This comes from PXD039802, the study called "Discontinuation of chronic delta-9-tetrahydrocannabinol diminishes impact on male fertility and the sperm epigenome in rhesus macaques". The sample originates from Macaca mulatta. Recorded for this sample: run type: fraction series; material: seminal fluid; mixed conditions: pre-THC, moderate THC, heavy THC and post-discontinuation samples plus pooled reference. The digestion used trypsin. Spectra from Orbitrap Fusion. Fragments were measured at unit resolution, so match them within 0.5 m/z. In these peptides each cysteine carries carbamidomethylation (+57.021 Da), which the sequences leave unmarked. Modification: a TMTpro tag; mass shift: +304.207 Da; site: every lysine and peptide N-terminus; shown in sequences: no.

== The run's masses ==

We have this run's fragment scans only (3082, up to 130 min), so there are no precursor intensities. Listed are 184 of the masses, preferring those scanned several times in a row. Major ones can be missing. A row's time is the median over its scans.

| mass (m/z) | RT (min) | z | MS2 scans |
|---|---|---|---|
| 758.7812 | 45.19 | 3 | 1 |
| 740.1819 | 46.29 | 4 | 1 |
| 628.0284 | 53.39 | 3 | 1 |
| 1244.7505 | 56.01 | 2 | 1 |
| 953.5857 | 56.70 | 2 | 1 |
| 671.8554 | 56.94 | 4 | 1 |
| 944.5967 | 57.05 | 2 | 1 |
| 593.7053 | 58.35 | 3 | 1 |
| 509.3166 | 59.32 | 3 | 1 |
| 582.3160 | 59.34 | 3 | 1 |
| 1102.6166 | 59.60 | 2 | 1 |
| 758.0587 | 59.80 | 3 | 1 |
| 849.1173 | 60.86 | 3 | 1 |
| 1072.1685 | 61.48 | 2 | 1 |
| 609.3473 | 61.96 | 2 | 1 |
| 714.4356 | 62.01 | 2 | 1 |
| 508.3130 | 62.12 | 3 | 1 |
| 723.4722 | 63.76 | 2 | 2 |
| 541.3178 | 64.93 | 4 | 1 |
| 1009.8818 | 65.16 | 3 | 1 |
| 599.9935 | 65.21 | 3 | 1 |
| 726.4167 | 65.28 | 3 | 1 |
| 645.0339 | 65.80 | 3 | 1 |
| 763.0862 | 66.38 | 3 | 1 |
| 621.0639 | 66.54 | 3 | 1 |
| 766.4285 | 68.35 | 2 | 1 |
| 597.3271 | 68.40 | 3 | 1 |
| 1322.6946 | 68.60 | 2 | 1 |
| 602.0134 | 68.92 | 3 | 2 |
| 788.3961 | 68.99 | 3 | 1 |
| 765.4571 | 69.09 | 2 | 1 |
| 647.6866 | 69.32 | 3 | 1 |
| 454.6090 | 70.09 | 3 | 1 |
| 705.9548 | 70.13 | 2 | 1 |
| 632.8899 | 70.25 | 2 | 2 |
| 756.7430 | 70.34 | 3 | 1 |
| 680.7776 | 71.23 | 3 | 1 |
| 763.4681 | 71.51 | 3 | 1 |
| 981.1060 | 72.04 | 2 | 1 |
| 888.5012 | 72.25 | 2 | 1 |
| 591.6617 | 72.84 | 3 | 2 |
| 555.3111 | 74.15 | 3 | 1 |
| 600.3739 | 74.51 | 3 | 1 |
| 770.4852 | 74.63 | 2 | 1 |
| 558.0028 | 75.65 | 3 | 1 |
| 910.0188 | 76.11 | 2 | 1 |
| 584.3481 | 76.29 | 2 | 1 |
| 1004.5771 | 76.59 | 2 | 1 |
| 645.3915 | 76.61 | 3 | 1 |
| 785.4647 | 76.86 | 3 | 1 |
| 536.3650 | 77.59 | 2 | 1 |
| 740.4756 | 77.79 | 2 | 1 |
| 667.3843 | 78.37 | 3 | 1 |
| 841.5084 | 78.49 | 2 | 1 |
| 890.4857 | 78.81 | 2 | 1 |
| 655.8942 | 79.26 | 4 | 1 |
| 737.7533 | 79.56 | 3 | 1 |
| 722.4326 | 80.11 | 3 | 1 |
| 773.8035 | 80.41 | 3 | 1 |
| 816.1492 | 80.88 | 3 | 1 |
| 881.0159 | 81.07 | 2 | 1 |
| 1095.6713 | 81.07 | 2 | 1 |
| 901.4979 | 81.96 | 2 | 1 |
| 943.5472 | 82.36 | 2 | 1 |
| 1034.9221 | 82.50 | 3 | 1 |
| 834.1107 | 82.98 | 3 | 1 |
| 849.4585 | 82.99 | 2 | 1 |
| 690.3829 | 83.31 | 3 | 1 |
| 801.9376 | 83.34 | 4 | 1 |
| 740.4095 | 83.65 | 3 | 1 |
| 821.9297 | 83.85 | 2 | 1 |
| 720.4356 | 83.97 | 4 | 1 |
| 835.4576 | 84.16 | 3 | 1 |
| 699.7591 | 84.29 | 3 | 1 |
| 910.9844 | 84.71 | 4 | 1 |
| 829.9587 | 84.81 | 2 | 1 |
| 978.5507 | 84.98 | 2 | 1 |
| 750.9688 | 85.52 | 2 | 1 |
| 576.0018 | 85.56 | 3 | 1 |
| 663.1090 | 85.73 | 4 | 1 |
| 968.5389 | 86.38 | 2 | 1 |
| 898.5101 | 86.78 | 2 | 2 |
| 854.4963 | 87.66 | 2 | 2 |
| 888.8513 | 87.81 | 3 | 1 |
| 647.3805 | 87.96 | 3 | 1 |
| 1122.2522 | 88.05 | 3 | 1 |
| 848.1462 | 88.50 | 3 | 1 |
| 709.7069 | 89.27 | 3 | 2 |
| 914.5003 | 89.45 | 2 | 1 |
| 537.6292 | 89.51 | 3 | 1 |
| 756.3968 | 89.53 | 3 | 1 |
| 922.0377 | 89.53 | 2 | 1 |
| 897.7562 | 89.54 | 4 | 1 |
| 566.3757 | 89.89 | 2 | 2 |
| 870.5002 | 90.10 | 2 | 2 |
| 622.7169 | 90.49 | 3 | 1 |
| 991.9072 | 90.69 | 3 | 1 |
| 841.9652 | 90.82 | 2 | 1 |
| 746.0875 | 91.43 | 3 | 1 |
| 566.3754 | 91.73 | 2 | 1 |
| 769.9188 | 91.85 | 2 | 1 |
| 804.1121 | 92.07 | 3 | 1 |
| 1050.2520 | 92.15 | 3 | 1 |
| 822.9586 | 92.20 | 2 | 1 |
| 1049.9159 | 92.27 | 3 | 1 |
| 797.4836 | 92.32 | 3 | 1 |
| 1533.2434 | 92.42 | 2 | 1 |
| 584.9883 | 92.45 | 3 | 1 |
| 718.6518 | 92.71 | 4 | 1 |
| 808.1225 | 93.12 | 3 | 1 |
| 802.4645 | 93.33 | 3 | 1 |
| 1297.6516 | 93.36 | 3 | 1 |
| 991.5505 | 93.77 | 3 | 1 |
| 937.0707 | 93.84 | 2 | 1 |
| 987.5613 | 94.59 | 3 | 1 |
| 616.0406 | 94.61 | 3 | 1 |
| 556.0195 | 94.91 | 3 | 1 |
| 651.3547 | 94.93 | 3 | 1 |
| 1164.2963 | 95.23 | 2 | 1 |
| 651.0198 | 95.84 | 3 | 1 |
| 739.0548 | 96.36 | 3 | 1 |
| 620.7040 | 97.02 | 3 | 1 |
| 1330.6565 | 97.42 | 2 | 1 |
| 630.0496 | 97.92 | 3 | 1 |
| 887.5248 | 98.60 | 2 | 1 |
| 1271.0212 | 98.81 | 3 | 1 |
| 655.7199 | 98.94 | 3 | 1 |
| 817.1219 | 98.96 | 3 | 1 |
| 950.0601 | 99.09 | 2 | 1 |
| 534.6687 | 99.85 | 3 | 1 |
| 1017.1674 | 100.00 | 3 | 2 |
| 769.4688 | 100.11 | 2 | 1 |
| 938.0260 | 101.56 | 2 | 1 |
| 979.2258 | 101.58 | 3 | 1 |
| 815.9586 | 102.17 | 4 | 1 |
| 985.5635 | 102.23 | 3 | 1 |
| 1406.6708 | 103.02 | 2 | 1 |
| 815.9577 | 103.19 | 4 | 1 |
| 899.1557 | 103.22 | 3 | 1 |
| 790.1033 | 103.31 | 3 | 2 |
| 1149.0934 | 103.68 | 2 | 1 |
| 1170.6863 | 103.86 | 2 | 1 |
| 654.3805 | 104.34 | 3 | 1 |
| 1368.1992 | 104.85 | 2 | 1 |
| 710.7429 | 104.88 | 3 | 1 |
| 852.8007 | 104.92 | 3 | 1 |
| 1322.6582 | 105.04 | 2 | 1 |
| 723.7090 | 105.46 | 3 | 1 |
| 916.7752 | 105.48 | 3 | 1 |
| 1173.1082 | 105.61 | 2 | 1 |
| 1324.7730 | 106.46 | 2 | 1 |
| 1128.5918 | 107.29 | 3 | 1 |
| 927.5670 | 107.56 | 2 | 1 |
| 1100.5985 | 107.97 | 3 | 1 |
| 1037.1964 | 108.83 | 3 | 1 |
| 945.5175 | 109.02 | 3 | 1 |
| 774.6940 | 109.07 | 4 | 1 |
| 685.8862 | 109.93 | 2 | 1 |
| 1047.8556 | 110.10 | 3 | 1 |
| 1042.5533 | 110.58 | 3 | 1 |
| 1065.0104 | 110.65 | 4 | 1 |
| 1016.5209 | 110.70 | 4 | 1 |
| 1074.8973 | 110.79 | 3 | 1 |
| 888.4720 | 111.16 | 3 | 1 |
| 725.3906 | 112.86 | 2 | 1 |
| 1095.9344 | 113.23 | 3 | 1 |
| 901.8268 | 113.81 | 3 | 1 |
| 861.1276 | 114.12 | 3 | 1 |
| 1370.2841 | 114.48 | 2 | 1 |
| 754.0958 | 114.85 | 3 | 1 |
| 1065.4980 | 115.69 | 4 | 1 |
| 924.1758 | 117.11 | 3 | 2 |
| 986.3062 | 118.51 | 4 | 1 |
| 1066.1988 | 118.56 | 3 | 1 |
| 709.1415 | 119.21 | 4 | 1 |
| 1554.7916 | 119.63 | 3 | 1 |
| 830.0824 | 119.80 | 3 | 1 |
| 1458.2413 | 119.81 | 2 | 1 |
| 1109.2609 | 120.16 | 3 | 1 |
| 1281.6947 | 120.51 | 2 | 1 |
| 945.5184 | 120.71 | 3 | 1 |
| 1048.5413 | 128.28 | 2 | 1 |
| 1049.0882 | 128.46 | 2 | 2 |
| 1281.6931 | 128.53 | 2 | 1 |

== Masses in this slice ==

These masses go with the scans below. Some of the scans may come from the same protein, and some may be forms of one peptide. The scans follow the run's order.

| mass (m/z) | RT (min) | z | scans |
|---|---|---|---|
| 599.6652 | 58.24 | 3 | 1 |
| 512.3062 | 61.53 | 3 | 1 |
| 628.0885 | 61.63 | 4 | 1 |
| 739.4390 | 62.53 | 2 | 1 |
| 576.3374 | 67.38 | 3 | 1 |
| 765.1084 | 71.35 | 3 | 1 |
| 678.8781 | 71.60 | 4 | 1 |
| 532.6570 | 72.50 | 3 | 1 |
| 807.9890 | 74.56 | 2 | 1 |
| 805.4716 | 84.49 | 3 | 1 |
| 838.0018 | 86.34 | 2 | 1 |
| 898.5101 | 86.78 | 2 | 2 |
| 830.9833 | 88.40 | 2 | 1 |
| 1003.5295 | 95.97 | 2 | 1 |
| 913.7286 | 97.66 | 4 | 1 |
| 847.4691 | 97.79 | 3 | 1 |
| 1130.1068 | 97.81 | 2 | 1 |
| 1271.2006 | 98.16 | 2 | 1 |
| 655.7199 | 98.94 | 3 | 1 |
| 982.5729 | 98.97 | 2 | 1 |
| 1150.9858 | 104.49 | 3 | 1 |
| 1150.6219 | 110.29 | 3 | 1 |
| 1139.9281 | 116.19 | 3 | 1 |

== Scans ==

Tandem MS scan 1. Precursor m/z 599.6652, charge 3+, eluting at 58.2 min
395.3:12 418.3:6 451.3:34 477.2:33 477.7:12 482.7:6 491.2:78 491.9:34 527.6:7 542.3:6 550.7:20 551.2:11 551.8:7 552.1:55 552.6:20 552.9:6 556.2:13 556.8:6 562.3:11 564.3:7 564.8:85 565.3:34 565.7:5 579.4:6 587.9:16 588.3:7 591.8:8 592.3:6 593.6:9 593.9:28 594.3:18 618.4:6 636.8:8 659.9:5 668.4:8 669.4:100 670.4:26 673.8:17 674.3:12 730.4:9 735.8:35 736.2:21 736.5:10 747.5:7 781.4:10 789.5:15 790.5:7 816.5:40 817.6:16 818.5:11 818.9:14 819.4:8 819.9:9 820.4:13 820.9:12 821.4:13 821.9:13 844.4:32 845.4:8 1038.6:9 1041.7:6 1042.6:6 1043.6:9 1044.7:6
Suggested sequence: PCPANHFAFK
P(correct): 0.99
Assigned peaks: 451.3 = y1+, 669.4 = y3+, 816.5 = y4+, 477.2 = y5++, 618.4 = y8++, 562.3 = b2+, 730.4 = b4+, 844.4 = b5+, 491.2 = b6++, 564.8 = b7++, 673.8 = b9++, 593.9 = prec-H2O+++, 670.4 = y3+ isotope, 817.6 = y4+ isotope, 845.4 = b5+ isotope

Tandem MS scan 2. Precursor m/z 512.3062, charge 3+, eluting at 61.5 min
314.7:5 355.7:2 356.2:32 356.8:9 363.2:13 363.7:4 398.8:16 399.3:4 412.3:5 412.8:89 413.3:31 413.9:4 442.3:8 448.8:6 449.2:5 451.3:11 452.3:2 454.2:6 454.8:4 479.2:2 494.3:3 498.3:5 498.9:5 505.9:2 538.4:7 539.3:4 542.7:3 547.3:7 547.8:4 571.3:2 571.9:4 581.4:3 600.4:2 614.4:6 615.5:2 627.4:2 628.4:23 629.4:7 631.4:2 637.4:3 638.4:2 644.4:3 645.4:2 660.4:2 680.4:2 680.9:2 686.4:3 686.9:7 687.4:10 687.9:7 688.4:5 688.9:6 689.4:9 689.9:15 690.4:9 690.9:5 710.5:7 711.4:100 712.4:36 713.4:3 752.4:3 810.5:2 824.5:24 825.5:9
Suggested sequence: HWPVPYK
P(correct): 0.99
Assigned peaks: 451.3 = y1+, 614.4 = y2+, 711.4 = y3+, 356.2 = y3++, 810.5 = y4+, 547.3 = y6++, 442.3 = b1+, 628.4 = b2+, 363.2 = b3++, 824.5 = b4+, 412.8 = b4++, 600.4 = a2+, 615.5 = y2+ isotope, 629.4 = b2+ isotope, 712.4 = y3+ isotope, 825.5 = b4+ isotope

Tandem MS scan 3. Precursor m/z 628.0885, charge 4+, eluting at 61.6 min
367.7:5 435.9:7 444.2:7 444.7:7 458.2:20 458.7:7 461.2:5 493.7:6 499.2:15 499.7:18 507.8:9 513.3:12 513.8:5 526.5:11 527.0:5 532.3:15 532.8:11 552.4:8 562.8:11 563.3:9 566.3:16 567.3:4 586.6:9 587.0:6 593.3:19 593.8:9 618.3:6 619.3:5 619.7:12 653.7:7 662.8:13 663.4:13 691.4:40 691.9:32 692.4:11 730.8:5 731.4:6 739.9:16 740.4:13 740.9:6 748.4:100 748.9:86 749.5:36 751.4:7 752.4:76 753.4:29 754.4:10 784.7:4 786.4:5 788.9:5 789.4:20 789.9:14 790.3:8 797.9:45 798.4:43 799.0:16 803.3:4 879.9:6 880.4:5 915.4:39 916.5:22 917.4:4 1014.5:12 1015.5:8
Suggested sequence: unassigned

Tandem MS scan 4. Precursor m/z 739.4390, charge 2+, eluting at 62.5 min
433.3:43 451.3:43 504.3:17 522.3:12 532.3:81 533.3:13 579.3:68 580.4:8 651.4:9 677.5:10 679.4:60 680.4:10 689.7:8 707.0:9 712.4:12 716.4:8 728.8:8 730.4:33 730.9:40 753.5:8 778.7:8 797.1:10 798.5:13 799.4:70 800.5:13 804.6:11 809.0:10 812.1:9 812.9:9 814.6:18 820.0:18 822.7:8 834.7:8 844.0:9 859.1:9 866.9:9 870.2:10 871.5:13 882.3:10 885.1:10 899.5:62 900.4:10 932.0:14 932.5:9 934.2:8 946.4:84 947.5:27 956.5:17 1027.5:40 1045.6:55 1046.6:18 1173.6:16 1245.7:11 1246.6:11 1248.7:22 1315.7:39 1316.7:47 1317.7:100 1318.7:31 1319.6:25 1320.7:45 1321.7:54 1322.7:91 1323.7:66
Suggested sequence: QVFGYGAK
P(correct): 0.99
Assigned peaks: 451.3 = y1+, 522.3 = y2+, 579.3 = y3+, 799.4 = y5+, 946.4 = y6+, 1045.6 = y7+, 532.3 = b2+, 679.4 = b3+, 899.5 = b5+, 956.5 = b6+, 1027.5 = b7+, 882.3 = b5-NH3+, 651.4 = a3+, 871.5 = a5+, 433.3 = b1+ or y1-H2O+, 504.3 = a2+ or y2-H2O+, 730.9 = prec-H2O++, 533.3 = b2+ isotope, 580.4 = y3+ isotope, 680.4 = b3+ isotope, 800.5 = y5+ isotope, 900.4 = b5+ isotope, 947.5 = y6+ isotope, 1046.6 = y7+ isotope

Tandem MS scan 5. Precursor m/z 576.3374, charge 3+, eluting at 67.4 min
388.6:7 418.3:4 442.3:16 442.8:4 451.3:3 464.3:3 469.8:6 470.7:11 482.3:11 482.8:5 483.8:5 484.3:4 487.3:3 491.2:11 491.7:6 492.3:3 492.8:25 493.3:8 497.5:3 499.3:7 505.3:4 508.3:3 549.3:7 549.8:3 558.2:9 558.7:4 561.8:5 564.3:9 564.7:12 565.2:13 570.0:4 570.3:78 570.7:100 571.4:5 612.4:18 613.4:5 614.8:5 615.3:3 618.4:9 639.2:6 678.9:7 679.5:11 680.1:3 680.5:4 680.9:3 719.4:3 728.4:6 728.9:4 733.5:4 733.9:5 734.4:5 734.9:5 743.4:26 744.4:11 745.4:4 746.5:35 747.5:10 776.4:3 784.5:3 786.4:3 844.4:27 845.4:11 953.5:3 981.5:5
Suggested sequence: ISLQHTMIQVPR
P(correct): 0.99
Assigned peaks: 499.3 = y4+, 612.4 = y5+, 743.4 = y6+, 844.4 = y7+, 981.5 = y8+, 491.2 = y8++, 418.3 = b1+, 505.3 = b2+, 618.4 = b3+, 746.5 = b4+, 442.3 = b5++, 492.8 = b6++, 558.2 = b7++, 614.8 = b8++, 678.9 = b9++, 487.3 = b2-H2O+, 482.3 = y4-NH3+ or y8-H2O++, 570.7 = prec-H2O+++, 613.4 = y5+ isotope, 744.4 = y6+ isotope, 747.5 = b4+ isotope, 845.4 = y7+ isotope

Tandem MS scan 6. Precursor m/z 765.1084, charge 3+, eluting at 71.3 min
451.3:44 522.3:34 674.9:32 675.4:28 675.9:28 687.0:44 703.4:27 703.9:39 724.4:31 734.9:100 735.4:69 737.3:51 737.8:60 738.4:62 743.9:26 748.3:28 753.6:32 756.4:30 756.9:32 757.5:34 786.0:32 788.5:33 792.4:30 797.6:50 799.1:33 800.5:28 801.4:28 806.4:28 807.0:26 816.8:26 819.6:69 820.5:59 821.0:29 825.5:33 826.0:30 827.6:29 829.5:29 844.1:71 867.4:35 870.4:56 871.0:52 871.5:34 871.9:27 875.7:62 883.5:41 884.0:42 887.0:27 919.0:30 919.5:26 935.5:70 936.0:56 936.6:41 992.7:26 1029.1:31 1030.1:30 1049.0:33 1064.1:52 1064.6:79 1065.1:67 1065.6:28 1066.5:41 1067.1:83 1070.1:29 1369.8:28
Suggested sequence: no reliable match

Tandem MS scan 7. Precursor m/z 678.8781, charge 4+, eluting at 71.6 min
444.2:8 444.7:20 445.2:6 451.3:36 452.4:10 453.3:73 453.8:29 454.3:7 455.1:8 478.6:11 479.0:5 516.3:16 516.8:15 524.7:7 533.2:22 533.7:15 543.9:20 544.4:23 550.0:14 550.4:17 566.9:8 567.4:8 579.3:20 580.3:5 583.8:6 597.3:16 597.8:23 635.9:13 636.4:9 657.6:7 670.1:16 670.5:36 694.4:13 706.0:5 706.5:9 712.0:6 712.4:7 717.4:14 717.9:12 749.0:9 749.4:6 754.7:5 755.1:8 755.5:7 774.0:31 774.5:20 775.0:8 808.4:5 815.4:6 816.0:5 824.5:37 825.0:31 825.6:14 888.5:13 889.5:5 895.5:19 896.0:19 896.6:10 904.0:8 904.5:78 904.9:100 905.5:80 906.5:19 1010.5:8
Suggested sequence: KYEIQYLTCPNDQK
P(correct): 0.99
Assigned peaks: 451.3 = y1+, 579.3 = y2+, 694.4 = y3+, 808.4 = y4+, 905.5 = y5+, 453.3 = y5++, 583.8 = y7++, 635.9 = b5++, 717.4 = b6++, 774.0 = b7++, 824.5 = b8++, 904.9 = b9++, 888.5 = y5-NH3+, 452.4 = y1+ isotope, 580.3 = y2+ isotope, 889.5 = y5-NH3+ isotope, 906.5 = y5+ isotope

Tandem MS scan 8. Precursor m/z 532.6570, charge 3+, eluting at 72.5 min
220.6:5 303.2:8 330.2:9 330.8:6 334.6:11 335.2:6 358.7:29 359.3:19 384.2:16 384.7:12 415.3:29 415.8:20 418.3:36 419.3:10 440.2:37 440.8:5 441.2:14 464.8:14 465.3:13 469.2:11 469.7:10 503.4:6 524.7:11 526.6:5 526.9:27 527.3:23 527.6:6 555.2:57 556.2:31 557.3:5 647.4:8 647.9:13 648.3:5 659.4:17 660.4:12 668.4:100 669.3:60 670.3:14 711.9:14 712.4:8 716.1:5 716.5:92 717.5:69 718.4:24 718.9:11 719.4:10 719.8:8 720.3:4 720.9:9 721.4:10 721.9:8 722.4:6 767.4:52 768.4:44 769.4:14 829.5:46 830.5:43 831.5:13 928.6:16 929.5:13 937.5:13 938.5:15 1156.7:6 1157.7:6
Suggested sequence: LIQGLVLDHGAR
P(correct): 0.99
Assigned peaks: 303.2 = y3+, 440.2 = y4+, 220.6 = y4++, 555.2 = y5+, 668.4 = y6+, 334.6 = y6++, 767.4 = y7+, 384.2 = y7++, 440.8 = y8++, 937.5 = y9+, 469.2 = y9++, 418.3 = b1+, 659.4 = b3+, 330.2 = b3++, 716.5 = b4+, 358.7 = b4++, 829.5 = b5+, 415.3 = b5++, 928.6 = b6+, 464.8 = b6++, 1156.7 = b8+, 647.9 = b9++, 503.4 = a2+, 526.9 = prec-H2O+++, 419.3 = b1+ isotope

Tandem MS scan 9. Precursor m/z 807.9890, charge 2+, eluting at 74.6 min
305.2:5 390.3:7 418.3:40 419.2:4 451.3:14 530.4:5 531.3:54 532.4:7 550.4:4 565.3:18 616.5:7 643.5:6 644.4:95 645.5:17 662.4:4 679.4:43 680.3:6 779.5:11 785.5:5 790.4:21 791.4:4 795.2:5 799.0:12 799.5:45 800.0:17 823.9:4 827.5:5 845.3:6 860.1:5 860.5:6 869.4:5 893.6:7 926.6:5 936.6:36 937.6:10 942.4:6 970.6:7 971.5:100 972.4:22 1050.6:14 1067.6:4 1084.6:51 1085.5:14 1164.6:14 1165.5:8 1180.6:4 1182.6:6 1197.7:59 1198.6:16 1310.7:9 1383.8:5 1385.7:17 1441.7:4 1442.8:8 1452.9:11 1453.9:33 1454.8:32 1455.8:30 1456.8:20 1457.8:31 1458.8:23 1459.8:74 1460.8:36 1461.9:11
Suggested sequence: LLIYENNK
P(correct): 0.98
Assigned peaks: 451.3 = y1+, 565.3 = y2+, 679.4 = y3+, 971.5 = y5+, 1084.6 = y6+, 1197.7 = y7+, 418.3 = b1+, 531.3 = b2+, 644.4 = b3+, 936.6 = b5+, 1050.6 = b6+, 1164.6 = b7+, 662.4 = y3-NH3+, 790.4 = y4-H2O+, 1067.6 = y6-NH3+, 1180.6 = y7-NH3+, 390.3 = a1+, 616.5 = a3+, 779.5 = a4+, 799.0 = prec-H2O++, 419.2 = b1+ isotope, 532.4 = b2+ isotope, 645.5 = b3+ isotope, 680.3 = y3+ isotope, 937.6 = b5+ isotope, 972.4 = y5+ isotope, 1085.5 = y6+ isotope, 1165.5 = b7+ isotope, 1198.6 = y7+ isotope

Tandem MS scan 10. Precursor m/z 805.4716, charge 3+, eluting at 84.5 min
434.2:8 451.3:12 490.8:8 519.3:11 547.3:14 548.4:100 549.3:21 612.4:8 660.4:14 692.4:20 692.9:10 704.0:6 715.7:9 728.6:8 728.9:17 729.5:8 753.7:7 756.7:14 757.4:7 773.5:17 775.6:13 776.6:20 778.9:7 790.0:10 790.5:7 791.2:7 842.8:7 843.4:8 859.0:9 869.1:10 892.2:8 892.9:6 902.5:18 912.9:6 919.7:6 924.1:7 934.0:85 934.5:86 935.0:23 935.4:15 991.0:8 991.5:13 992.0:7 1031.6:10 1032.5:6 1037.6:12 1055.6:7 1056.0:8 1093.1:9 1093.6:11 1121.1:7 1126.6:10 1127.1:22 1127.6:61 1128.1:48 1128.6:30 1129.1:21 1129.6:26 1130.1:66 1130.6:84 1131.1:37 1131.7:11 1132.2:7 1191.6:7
Suggested sequence: ELLLEECWGKPK
P(correct): 0.99
Assigned peaks: 451.3 = y1+, 548.4 = y2+, 490.8 = y3++, 1037.6 = y4+, 612.4 = y5++, 692.4 = y6++, 757.4 = y7++, 991.5 = y11++, 434.2 = b1+, 547.3 = b2+, 660.4 = b3+, 773.5 = b4+, 902.5 = b5+, 1031.6 = b6+, 1191.6 = b7+, 934.0 = b10++, 869.1 = y9-H2O++, 519.3 = a2+, 549.3 = y2+ isotope, 1032.5 = b6+ isotope

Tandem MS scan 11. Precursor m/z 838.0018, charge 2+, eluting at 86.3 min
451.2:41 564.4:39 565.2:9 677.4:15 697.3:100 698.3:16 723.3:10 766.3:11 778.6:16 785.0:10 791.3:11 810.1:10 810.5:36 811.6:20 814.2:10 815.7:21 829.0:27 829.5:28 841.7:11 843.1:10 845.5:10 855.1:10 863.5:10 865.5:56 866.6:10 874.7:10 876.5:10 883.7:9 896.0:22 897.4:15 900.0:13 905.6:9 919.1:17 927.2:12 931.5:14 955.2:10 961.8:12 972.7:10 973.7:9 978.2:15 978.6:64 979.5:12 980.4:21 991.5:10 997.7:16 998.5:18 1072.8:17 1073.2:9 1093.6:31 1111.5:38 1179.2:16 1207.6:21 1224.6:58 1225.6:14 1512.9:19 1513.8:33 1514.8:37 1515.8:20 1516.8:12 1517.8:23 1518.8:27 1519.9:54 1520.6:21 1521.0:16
Suggested sequence: DSGITYLGIK
P(correct): 0.35
Other candidates: AFSVSSDLIK (prob. 0.10)
Different peptides fit this precursor.
Assigned peaks (first sequence): 451.2 = y1+, 897.4 = y5+, 998.5 = y6+, 677.4 = b4+, 778.6 = b5+, 1224.6 = b9+, 1093.6 = b8-H2O+, 564.4 = y2+ or b3+, 1111.5 = y7+ or b8+, 829.0 = prec-H2O++, 1225.6 = b9+ isotope

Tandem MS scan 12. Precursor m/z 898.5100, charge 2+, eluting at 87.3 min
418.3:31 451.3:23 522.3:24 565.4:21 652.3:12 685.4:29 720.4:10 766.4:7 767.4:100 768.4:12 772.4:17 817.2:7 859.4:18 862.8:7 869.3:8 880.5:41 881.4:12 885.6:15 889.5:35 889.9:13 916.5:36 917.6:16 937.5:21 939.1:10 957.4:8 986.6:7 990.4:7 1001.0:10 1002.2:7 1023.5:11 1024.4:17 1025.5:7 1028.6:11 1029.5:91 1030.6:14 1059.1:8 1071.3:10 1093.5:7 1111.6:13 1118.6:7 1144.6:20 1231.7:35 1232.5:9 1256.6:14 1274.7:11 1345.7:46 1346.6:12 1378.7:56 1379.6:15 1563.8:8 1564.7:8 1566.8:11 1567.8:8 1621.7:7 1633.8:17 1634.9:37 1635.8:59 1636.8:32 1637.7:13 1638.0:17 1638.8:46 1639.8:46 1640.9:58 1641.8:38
Suggested sequence: LFSDLGSSYAK
P(correct): 0.99
Assigned peaks: 451.3 = y1+, 522.3 = y2+, 685.4 = y3+, 772.4 = y4+, 859.4 = y5+, 916.5 = y6+, 1029.5 = y7+, 1144.6 = y8+, 1231.7 = y9+, 1378.7 = y10+, 418.3 = b1+, 565.4 = b2+, 652.3 = b3+, 767.4 = b4+, 880.5 = b5+, 937.5 = b6+, 1111.6 = b8+, 1274.7 = b9+, 1345.7 = b10+, 1093.5 = b8-H2O+, 1256.6 = b9-H2O+, 889.5 = prec-H2O++, 768.4 = b4+ isotope, 881.4 = b5+ isotope, 917.6 = y6+ isotope, 1030.6 = y7+ isotope, 1232.5 = y9+ isotope, 1346.6 = b10+ isotope, 1379.6 = y10+ isotope

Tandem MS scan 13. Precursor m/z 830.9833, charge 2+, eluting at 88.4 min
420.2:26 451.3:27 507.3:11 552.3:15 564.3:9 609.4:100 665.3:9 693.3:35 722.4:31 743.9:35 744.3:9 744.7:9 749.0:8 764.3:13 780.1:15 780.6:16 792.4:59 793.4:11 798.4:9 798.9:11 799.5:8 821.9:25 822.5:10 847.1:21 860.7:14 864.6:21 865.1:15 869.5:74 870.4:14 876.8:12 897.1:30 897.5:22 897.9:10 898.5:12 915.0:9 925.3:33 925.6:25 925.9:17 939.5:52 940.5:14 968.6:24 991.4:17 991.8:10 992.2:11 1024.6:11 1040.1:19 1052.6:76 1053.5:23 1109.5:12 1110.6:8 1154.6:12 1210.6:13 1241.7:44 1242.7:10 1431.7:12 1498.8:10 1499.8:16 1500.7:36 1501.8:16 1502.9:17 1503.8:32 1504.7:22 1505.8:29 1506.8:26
Suggested sequence: DSWVFIGTK
P(correct): 0.99
Assigned peaks: 451.3 = y1+, 552.3 = y2+, 609.4 = y3+, 722.4 = y4+, 869.5 = y5+, 968.6 = y6+, 1154.6 = y7+, 1241.7 = y8+, 420.2 = b1+, 507.3 = b2+, 693.3 = b3+, 792.4 = b4+, 939.5 = b5+, 1052.6 = b6+, 1109.5 = b7+, 1210.6 = b8+, 665.3 = a3+, 1024.6 = a6+, 821.9 = prec-H2O++, 793.4 = b4+ isotope, 870.4 = y5+ isotope, 940.5 = b5+ isotope, 1053.5 = b6+ isotope, 1110.6 = b7+ isotope, 1242.7 = y8+ isotope

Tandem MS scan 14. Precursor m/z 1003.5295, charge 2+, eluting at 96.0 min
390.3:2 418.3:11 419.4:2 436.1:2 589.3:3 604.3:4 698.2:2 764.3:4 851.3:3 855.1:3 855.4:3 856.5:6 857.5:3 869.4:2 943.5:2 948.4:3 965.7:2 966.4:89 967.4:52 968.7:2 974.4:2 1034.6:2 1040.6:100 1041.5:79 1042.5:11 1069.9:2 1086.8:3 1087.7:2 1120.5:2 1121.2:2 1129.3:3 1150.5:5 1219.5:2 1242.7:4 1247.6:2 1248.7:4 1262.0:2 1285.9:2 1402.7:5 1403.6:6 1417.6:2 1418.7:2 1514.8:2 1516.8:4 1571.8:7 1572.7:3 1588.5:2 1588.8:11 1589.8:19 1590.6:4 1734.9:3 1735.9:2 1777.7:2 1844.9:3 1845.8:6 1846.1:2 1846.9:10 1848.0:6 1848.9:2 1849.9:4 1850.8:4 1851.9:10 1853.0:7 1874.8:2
Suggested sequence: IWCSDPSPGIVAFPR
P(correct): 0.99
Assigned peaks: 589.3 = y5+, 856.5 = y8+, 943.5 = y9+, 1040.6 = y10+, 1242.7 = y12+, 1402.7 = y13+, 1588.8 = y14+, 418.3 = b1+, 604.3 = b2+, 764.3 = b3+, 851.3 = b4+, 966.4 = b5+, 1150.5 = b7+, 1247.6 = b8+, 1417.6 = b10+, 1516.8 = b11+, 1734.9 = b13+, 1571.8 = y14-NH3+, 948.4 = b5-H2O+, 390.3 = a1+, 419.4 = b1+ isotope, 857.5 = y8+ isotope, 967.4 = b5+ isotope, 1041.5 = y10+ isotope, 1418.7 = b10+ isotope, 1572.7 = y14-NH3+ isotope, 1735.9 = b13+ isotope

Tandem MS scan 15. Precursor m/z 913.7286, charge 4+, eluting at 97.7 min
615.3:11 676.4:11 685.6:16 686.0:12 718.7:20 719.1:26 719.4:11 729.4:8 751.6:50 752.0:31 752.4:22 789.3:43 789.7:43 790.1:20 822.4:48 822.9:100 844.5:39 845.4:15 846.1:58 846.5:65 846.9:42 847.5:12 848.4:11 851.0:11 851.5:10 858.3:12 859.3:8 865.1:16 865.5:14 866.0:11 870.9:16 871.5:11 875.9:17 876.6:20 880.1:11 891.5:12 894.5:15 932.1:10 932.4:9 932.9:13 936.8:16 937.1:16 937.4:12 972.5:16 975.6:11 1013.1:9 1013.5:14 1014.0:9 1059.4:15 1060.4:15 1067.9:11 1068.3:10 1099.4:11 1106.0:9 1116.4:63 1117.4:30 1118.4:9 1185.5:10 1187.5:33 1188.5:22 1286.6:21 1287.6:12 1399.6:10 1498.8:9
Suggested sequence: VPIDDPEDGGKHWVVIVAGSNGWYNYR
P(correct): 0.99
Assigned peaks: 615.3 = y4+, 858.3 = y6+, 972.5 = y7+, 1059.4 = y8+, 1116.4 = y9+, 1187.5 = y10+, 1286.6 = y11+, 1399.6 = y12+, 1498.8 = y13+, 729.4 = b4+, 844.5 = b5+, 752.0 = b15+++, 789.7 = b16+++, 846.5 = b18+++, 1099.4 = y9-NH3+, 1013.5 = b23+++ or y24+++, 845.4 = b5+ isotope, 859.3 = y6+ isotope, 1117.4 = y9+ isotope, 1188.5 = y10+ isotope, 1287.6 = y11+ isotope

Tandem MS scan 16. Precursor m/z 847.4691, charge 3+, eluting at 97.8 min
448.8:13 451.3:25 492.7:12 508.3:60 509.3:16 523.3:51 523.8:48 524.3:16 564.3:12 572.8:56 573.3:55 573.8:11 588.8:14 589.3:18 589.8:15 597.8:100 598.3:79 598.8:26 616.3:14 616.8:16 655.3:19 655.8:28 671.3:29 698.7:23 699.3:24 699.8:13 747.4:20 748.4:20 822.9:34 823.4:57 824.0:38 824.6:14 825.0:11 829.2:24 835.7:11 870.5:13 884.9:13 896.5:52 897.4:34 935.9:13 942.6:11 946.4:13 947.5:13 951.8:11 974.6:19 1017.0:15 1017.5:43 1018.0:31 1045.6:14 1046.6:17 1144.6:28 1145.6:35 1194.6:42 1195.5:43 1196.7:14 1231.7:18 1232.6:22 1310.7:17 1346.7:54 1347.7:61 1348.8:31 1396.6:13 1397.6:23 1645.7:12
Suggested sequence: LSELVQAVSDPNSPQYGK
P(correct): 0.99
Assigned peaks: 451.3 = y1+, 508.3 = y2+, 671.3 = y3+, 896.5 = y5+, 448.8 = y5++, 1194.6 = y8+, 597.8 = y8++, 655.8 = y9++, 1396.6 = y10+, 699.3 = y10++, 747.4 = b4+, 974.6 = b6+, 1045.6 = b7+, 1144.6 = b8+, 572.8 = b8++, 1231.7 = b9+, 616.8 = b9++, 1346.7 = b10+, 823.4 = b13++, 935.9 = b15++, 1017.5 = b16++, 509.3 = y2+ isotope

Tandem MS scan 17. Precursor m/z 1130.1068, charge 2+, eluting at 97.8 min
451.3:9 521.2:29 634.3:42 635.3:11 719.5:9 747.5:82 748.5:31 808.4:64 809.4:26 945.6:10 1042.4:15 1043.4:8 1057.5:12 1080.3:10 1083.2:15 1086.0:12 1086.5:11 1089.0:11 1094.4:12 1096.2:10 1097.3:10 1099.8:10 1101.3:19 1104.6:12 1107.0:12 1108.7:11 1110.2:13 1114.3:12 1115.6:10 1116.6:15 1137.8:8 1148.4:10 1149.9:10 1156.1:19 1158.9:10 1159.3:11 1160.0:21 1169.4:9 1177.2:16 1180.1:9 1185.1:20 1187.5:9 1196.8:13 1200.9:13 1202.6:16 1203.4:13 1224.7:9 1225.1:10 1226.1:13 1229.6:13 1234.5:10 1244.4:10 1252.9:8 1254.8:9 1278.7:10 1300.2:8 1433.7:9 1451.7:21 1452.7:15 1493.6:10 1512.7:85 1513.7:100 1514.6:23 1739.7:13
Suggested sequence: TDLLPNVCSFPMEK
P(correct): 0.99
Assigned peaks: 451.3 = y1+, 808.4 = y4+, 1042.4 = y6+, 1202.6 = y7+, 1512.7 = y10+, 521.2 = b2+, 634.3 = b3+, 747.5 = b4+, 1057.5 = b7+, 1451.7 = b10+, 1433.7 = b10-H2O+, 719.5 = a4+, 635.3 = b3+ isotope, 748.5 = b4+ isotope, 809.4 = y4+ isotope, 1043.4 = y6+ isotope, 1203.4 = y7+ isotope, 1452.7 = b10+ isotope, 1513.7 = y10+ isotope

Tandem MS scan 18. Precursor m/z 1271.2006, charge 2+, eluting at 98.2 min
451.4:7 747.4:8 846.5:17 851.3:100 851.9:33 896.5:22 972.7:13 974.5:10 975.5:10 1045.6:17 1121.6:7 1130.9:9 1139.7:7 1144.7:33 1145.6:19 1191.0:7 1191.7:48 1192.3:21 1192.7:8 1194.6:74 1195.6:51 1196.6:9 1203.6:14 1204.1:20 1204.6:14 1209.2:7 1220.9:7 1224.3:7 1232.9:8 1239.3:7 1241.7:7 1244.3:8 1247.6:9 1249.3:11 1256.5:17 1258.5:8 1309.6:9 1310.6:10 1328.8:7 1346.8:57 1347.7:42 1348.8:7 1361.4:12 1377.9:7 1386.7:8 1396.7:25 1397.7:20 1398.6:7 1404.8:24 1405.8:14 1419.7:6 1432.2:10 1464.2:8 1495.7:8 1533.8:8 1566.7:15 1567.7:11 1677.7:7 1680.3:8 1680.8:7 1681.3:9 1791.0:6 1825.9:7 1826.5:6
Suggested sequence: LSELVQAVSDPNSPQYGK selected as M+1
P(correct): 0.99
Assigned peaks: 451.4 = y1+, 896.5 = y5+, 1194.6 = y8+, 1309.6 = y9+, 1396.7 = y10+, 1495.7 = y11+, 1566.7 = y12+, 747.4 = b4+, 846.5 = b5+, 974.5 = b6+, 1045.6 = b7+, 1144.7 = b8+, 1346.8 = b10+, 1677.7 = y13-NH3+, 1328.8 = b10-H2O+, 1145.6 = b8+ isotope, 1195.6 = y8+ isotope, 1347.7 = b10+ isotope, 1397.7 = y10+ isotope, 1567.7 = y12+ isotope

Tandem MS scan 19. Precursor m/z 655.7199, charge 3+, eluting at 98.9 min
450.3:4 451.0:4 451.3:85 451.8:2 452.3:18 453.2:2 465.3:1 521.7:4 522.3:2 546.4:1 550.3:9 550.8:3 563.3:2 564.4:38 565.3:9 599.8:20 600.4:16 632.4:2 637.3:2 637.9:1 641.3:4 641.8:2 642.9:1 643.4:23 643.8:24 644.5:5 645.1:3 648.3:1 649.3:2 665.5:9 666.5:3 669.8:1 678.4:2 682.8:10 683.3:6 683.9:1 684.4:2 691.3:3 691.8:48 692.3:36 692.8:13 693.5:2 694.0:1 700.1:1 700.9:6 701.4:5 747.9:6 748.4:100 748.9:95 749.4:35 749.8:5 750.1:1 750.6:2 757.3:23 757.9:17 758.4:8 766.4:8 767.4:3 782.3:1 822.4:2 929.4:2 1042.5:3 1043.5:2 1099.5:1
Suggested sequence: FSDGAFLGVTTLK selected as M+1
P(correct): 0.99
Assigned peaks: 451.3 = y1+, 564.4 = y2+, 665.5 = y3+, 766.4 = y4+, 1042.5 = b7+, 550.3 = b8++, 599.8 = b9++, 700.9 = b11++, 757.9 = b12++, 641.3 = b10-H2O++, 691.8 = b11-H2O++, 565.3 = y2+ isotope, 666.5 = y3+ isotope, 767.4 = y4+ isotope, 1043.5 = b7+ isotope

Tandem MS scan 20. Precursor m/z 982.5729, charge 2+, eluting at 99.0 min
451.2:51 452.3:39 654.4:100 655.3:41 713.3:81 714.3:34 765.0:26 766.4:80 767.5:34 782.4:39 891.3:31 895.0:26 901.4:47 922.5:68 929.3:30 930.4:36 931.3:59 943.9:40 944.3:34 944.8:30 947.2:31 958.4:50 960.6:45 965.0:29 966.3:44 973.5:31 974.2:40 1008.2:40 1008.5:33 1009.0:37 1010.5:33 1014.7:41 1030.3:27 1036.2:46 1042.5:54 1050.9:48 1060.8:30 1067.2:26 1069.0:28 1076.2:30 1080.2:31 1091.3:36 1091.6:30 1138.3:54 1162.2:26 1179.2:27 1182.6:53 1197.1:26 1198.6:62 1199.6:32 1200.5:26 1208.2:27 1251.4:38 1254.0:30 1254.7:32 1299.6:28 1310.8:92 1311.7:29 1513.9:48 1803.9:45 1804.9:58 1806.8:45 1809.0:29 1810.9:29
Suggested sequence: FSDGAFLGVTTLK
P(correct): 0.99
Assigned peaks: 451.2 = y1+, 766.4 = y4+, 922.5 = y6+, 1182.6 = y8+, 1254.0 = y9+, 1310.8 = y10+, 713.3 = y11++, 654.4 = b3+, 782.4 = b5+, 929.3 = b6+, 1042.5 = b7+, 1198.6 = b9+, 1299.6 = b10+, 1513.9 = b12+, 973.5 = prec-H2O++, 655.3 = b3+ isotope, 767.5 = y4+ isotope, 1199.6 = b9+ isotope, 1311.7 = y10+ isotope

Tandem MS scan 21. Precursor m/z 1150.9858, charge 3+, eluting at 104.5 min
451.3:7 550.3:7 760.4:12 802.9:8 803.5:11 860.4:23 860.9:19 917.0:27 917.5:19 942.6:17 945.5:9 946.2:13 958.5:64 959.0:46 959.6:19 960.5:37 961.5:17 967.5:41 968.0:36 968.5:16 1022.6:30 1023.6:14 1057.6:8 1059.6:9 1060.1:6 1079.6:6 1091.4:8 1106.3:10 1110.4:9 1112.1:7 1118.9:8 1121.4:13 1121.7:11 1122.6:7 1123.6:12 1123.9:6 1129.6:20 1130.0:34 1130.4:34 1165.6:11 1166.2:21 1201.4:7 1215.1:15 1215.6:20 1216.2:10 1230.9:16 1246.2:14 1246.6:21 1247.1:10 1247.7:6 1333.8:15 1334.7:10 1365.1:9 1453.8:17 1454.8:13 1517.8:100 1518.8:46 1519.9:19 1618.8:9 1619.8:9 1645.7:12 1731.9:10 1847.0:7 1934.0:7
Suggested sequence: ASSPLSLPPVTHLDLTPSPDVPLTIM(+15.99)K
P(correct): 0.90
Assigned peaks: 451.3 = y1+, 1022.6 = y6+, 1121.4 = y7+, 1333.8 = y9+, 1517.8 = y11+, 1618.8 = y12+, 1731.9 = y13+, 1847.0 = y14+, 1246.6 = y20++, 550.3 = b3+, 760.4 = b5+, 960.5 = b7+, 1057.6 = b8+, 802.9 = b13++, 860.4 = b14++, 917.0 = b15++, 1934.0 = b16+, 967.5 = b16++, 1059.6 = b18++, 1165.6 = b20++, 1215.6 = b21++, 942.6 = b7-H2O+, 958.5 = b16-H2O++, 961.5 = b7+ isotope, 1023.6 = y6+ isotope, 1334.7 = y9+ isotope, 1518.8 = y11+ isotope, 1619.8 = y12+ isotope

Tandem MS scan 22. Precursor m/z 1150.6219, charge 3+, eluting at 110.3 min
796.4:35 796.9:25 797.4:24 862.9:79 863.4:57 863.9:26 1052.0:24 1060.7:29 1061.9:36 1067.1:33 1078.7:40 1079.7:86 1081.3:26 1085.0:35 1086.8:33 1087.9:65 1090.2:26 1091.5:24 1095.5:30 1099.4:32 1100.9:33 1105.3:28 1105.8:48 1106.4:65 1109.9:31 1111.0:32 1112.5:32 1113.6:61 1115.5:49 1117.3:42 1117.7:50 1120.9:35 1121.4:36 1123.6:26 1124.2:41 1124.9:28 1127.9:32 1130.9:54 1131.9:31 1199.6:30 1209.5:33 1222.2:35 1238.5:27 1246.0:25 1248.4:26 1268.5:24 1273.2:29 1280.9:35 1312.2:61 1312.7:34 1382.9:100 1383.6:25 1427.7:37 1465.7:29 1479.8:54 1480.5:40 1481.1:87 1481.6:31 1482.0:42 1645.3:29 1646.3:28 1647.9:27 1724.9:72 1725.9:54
Suggested sequence: FCALNWEEQSAVVLATVDNDKK
P(correct): 0.60
Assigned peaks: 1427.7 = y7+, 1113.6 = y15++, 796.4 = b4+, 1465.7 = b9-NH3+, 1112.5 = b17++ or y4+

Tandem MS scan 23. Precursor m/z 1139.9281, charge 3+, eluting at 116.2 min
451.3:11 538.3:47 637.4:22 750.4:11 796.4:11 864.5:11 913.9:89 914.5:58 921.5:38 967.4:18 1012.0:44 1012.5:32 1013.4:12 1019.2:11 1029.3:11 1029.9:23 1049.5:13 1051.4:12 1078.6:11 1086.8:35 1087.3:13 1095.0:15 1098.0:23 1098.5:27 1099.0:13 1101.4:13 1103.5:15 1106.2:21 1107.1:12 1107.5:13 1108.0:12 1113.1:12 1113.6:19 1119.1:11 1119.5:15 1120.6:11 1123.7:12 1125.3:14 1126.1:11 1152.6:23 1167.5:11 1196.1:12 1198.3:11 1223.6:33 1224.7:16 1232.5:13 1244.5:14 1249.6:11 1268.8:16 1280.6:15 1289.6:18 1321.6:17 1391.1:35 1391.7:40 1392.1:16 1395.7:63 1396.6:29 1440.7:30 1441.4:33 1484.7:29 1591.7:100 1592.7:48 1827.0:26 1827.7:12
Suggested sequence: SITLSCSVAGDPVPNMYWDVGNLVSK
P(correct): 0.99
Assigned peaks: 451.3 = y1+, 538.3 = y2+, 637.4 = y3+, 750.4 = y4+, 864.5 = y5+, 921.5 = y6+, 1321.6 = y9+, 1484.7 = y10+, 1827.0 = y13+, 913.9 = y13++, 1012.0 = y15++, 1098.5 = y17++, 1152.6 = b8+, 1223.6 = b9+, 1280.6 = b10+, 1395.7 = b11+, 1591.7 = b13+, 796.4 = b13++, 967.4 = b16++, 1049.5 = b17++, 1249.6 = b20++, 1391.7 = b23++, 1440.7 = b24++, 1224.7 = b9+ isotope, 1396.6 = b11+ isotope, 1592.7 = b13+ isotope

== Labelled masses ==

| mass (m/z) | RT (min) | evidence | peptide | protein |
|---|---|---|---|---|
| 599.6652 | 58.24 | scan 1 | PCPANHFAFK | FAM3D |
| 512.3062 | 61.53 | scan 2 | HWPVPYK | CLN5 |
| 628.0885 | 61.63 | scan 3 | unlabelled | - |
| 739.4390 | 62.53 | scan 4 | QVFGYGAK | Uncharacterized protein (A0A1D5R6E7) |
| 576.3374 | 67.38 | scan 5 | ISLQHTMIQVPR | Uncharacterized protein (A0A1D5R6E7) |
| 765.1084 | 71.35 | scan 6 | unlabelled | - |
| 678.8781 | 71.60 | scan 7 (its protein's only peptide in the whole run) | KYEIQYLTCPNDQK | DEFB116 (rests on one peptide) |
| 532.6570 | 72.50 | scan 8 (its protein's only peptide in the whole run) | LIQGLVLDHGAR | CCT6B (rests on one peptide) |
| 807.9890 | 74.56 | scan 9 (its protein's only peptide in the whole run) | LLIYENNK | Ig-like domain-containing protein (A0A5F8ADD2) (rests on one peptide) |
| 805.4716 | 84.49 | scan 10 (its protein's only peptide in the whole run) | ELLLEECWGKPK | WFDC11 (rests on one peptide) |
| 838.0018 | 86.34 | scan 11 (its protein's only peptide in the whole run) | DSGITYLGIK (only a guess) | Tyrosine-protein phosphatase domain-containing protein (A0A5F8AGB5), if the peptide is right (rests on one peptide) |
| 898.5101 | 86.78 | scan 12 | LFSDLGSSYAK | FAM3D |
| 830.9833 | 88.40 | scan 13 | DSWVFIGTK | FAM3D |
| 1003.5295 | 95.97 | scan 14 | IWCSDPSPGIVAFPR | NTRK2 |
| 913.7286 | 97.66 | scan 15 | VPIDDPEDGGKHWVVIVAGSNGWYNYR | LGMN |
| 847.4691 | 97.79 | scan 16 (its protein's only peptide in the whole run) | LSELVQAVSDPNSPQYGK | TPP1 (rests on one peptide) |
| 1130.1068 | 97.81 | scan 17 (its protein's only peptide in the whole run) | TDLLPNVCSFPMEK | SPINT3 (rests on one peptide) |
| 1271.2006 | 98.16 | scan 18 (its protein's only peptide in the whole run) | LSELVQAVSDPNSPQYGK selected as M+1 | TPP1 (rests on one peptide) |
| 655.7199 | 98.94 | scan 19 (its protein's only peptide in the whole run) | FSDGAFLGVTTLK selected as M+1 | CHAD (rests on one peptide) |
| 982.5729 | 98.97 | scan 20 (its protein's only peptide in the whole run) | FSDGAFLGVTTLK | CHAD (rests on one peptide) |
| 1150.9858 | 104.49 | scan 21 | ASSPLSLPPVTHLDLTPSPDVPLTIM(+15.99)K | LGMN |
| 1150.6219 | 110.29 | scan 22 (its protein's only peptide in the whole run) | FCALNWEEQSAVVLATVDNDKK (uncertain) | RGN, if the peptide is right (rests on one peptide) |
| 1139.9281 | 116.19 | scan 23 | SITLSCSVAGDPVPNMYWDVGNLVSK | NTRK2 |

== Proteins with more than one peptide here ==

- Scans 1, 12 and 13: 3 peptides of FAM3 metabolism regulating signaling molecule D (FAM3D, A0A5F7ZB60). These scans cover residues 64-73, 165-175 and 181-189 of its 228 residues.
- Scans 4 and 5: 2 peptides of Uncharacterized protein (LOC709999, A0A1D5R6E7). These scans cover residues 552-559 and 613-624 of its 831 residues.
- Scans 14 and 23: 2 peptides of Tyrosine-protein kinase receptor (NTRK2, F7DGW1). These scans cover residues 43-57 and 213-238 of its 838 residues.
- Scans 15 and 21: 2 peptides of Legumain (LGMN, G7MZ11). These scans cover residues 18-44 and 290-316 of its 433 residues.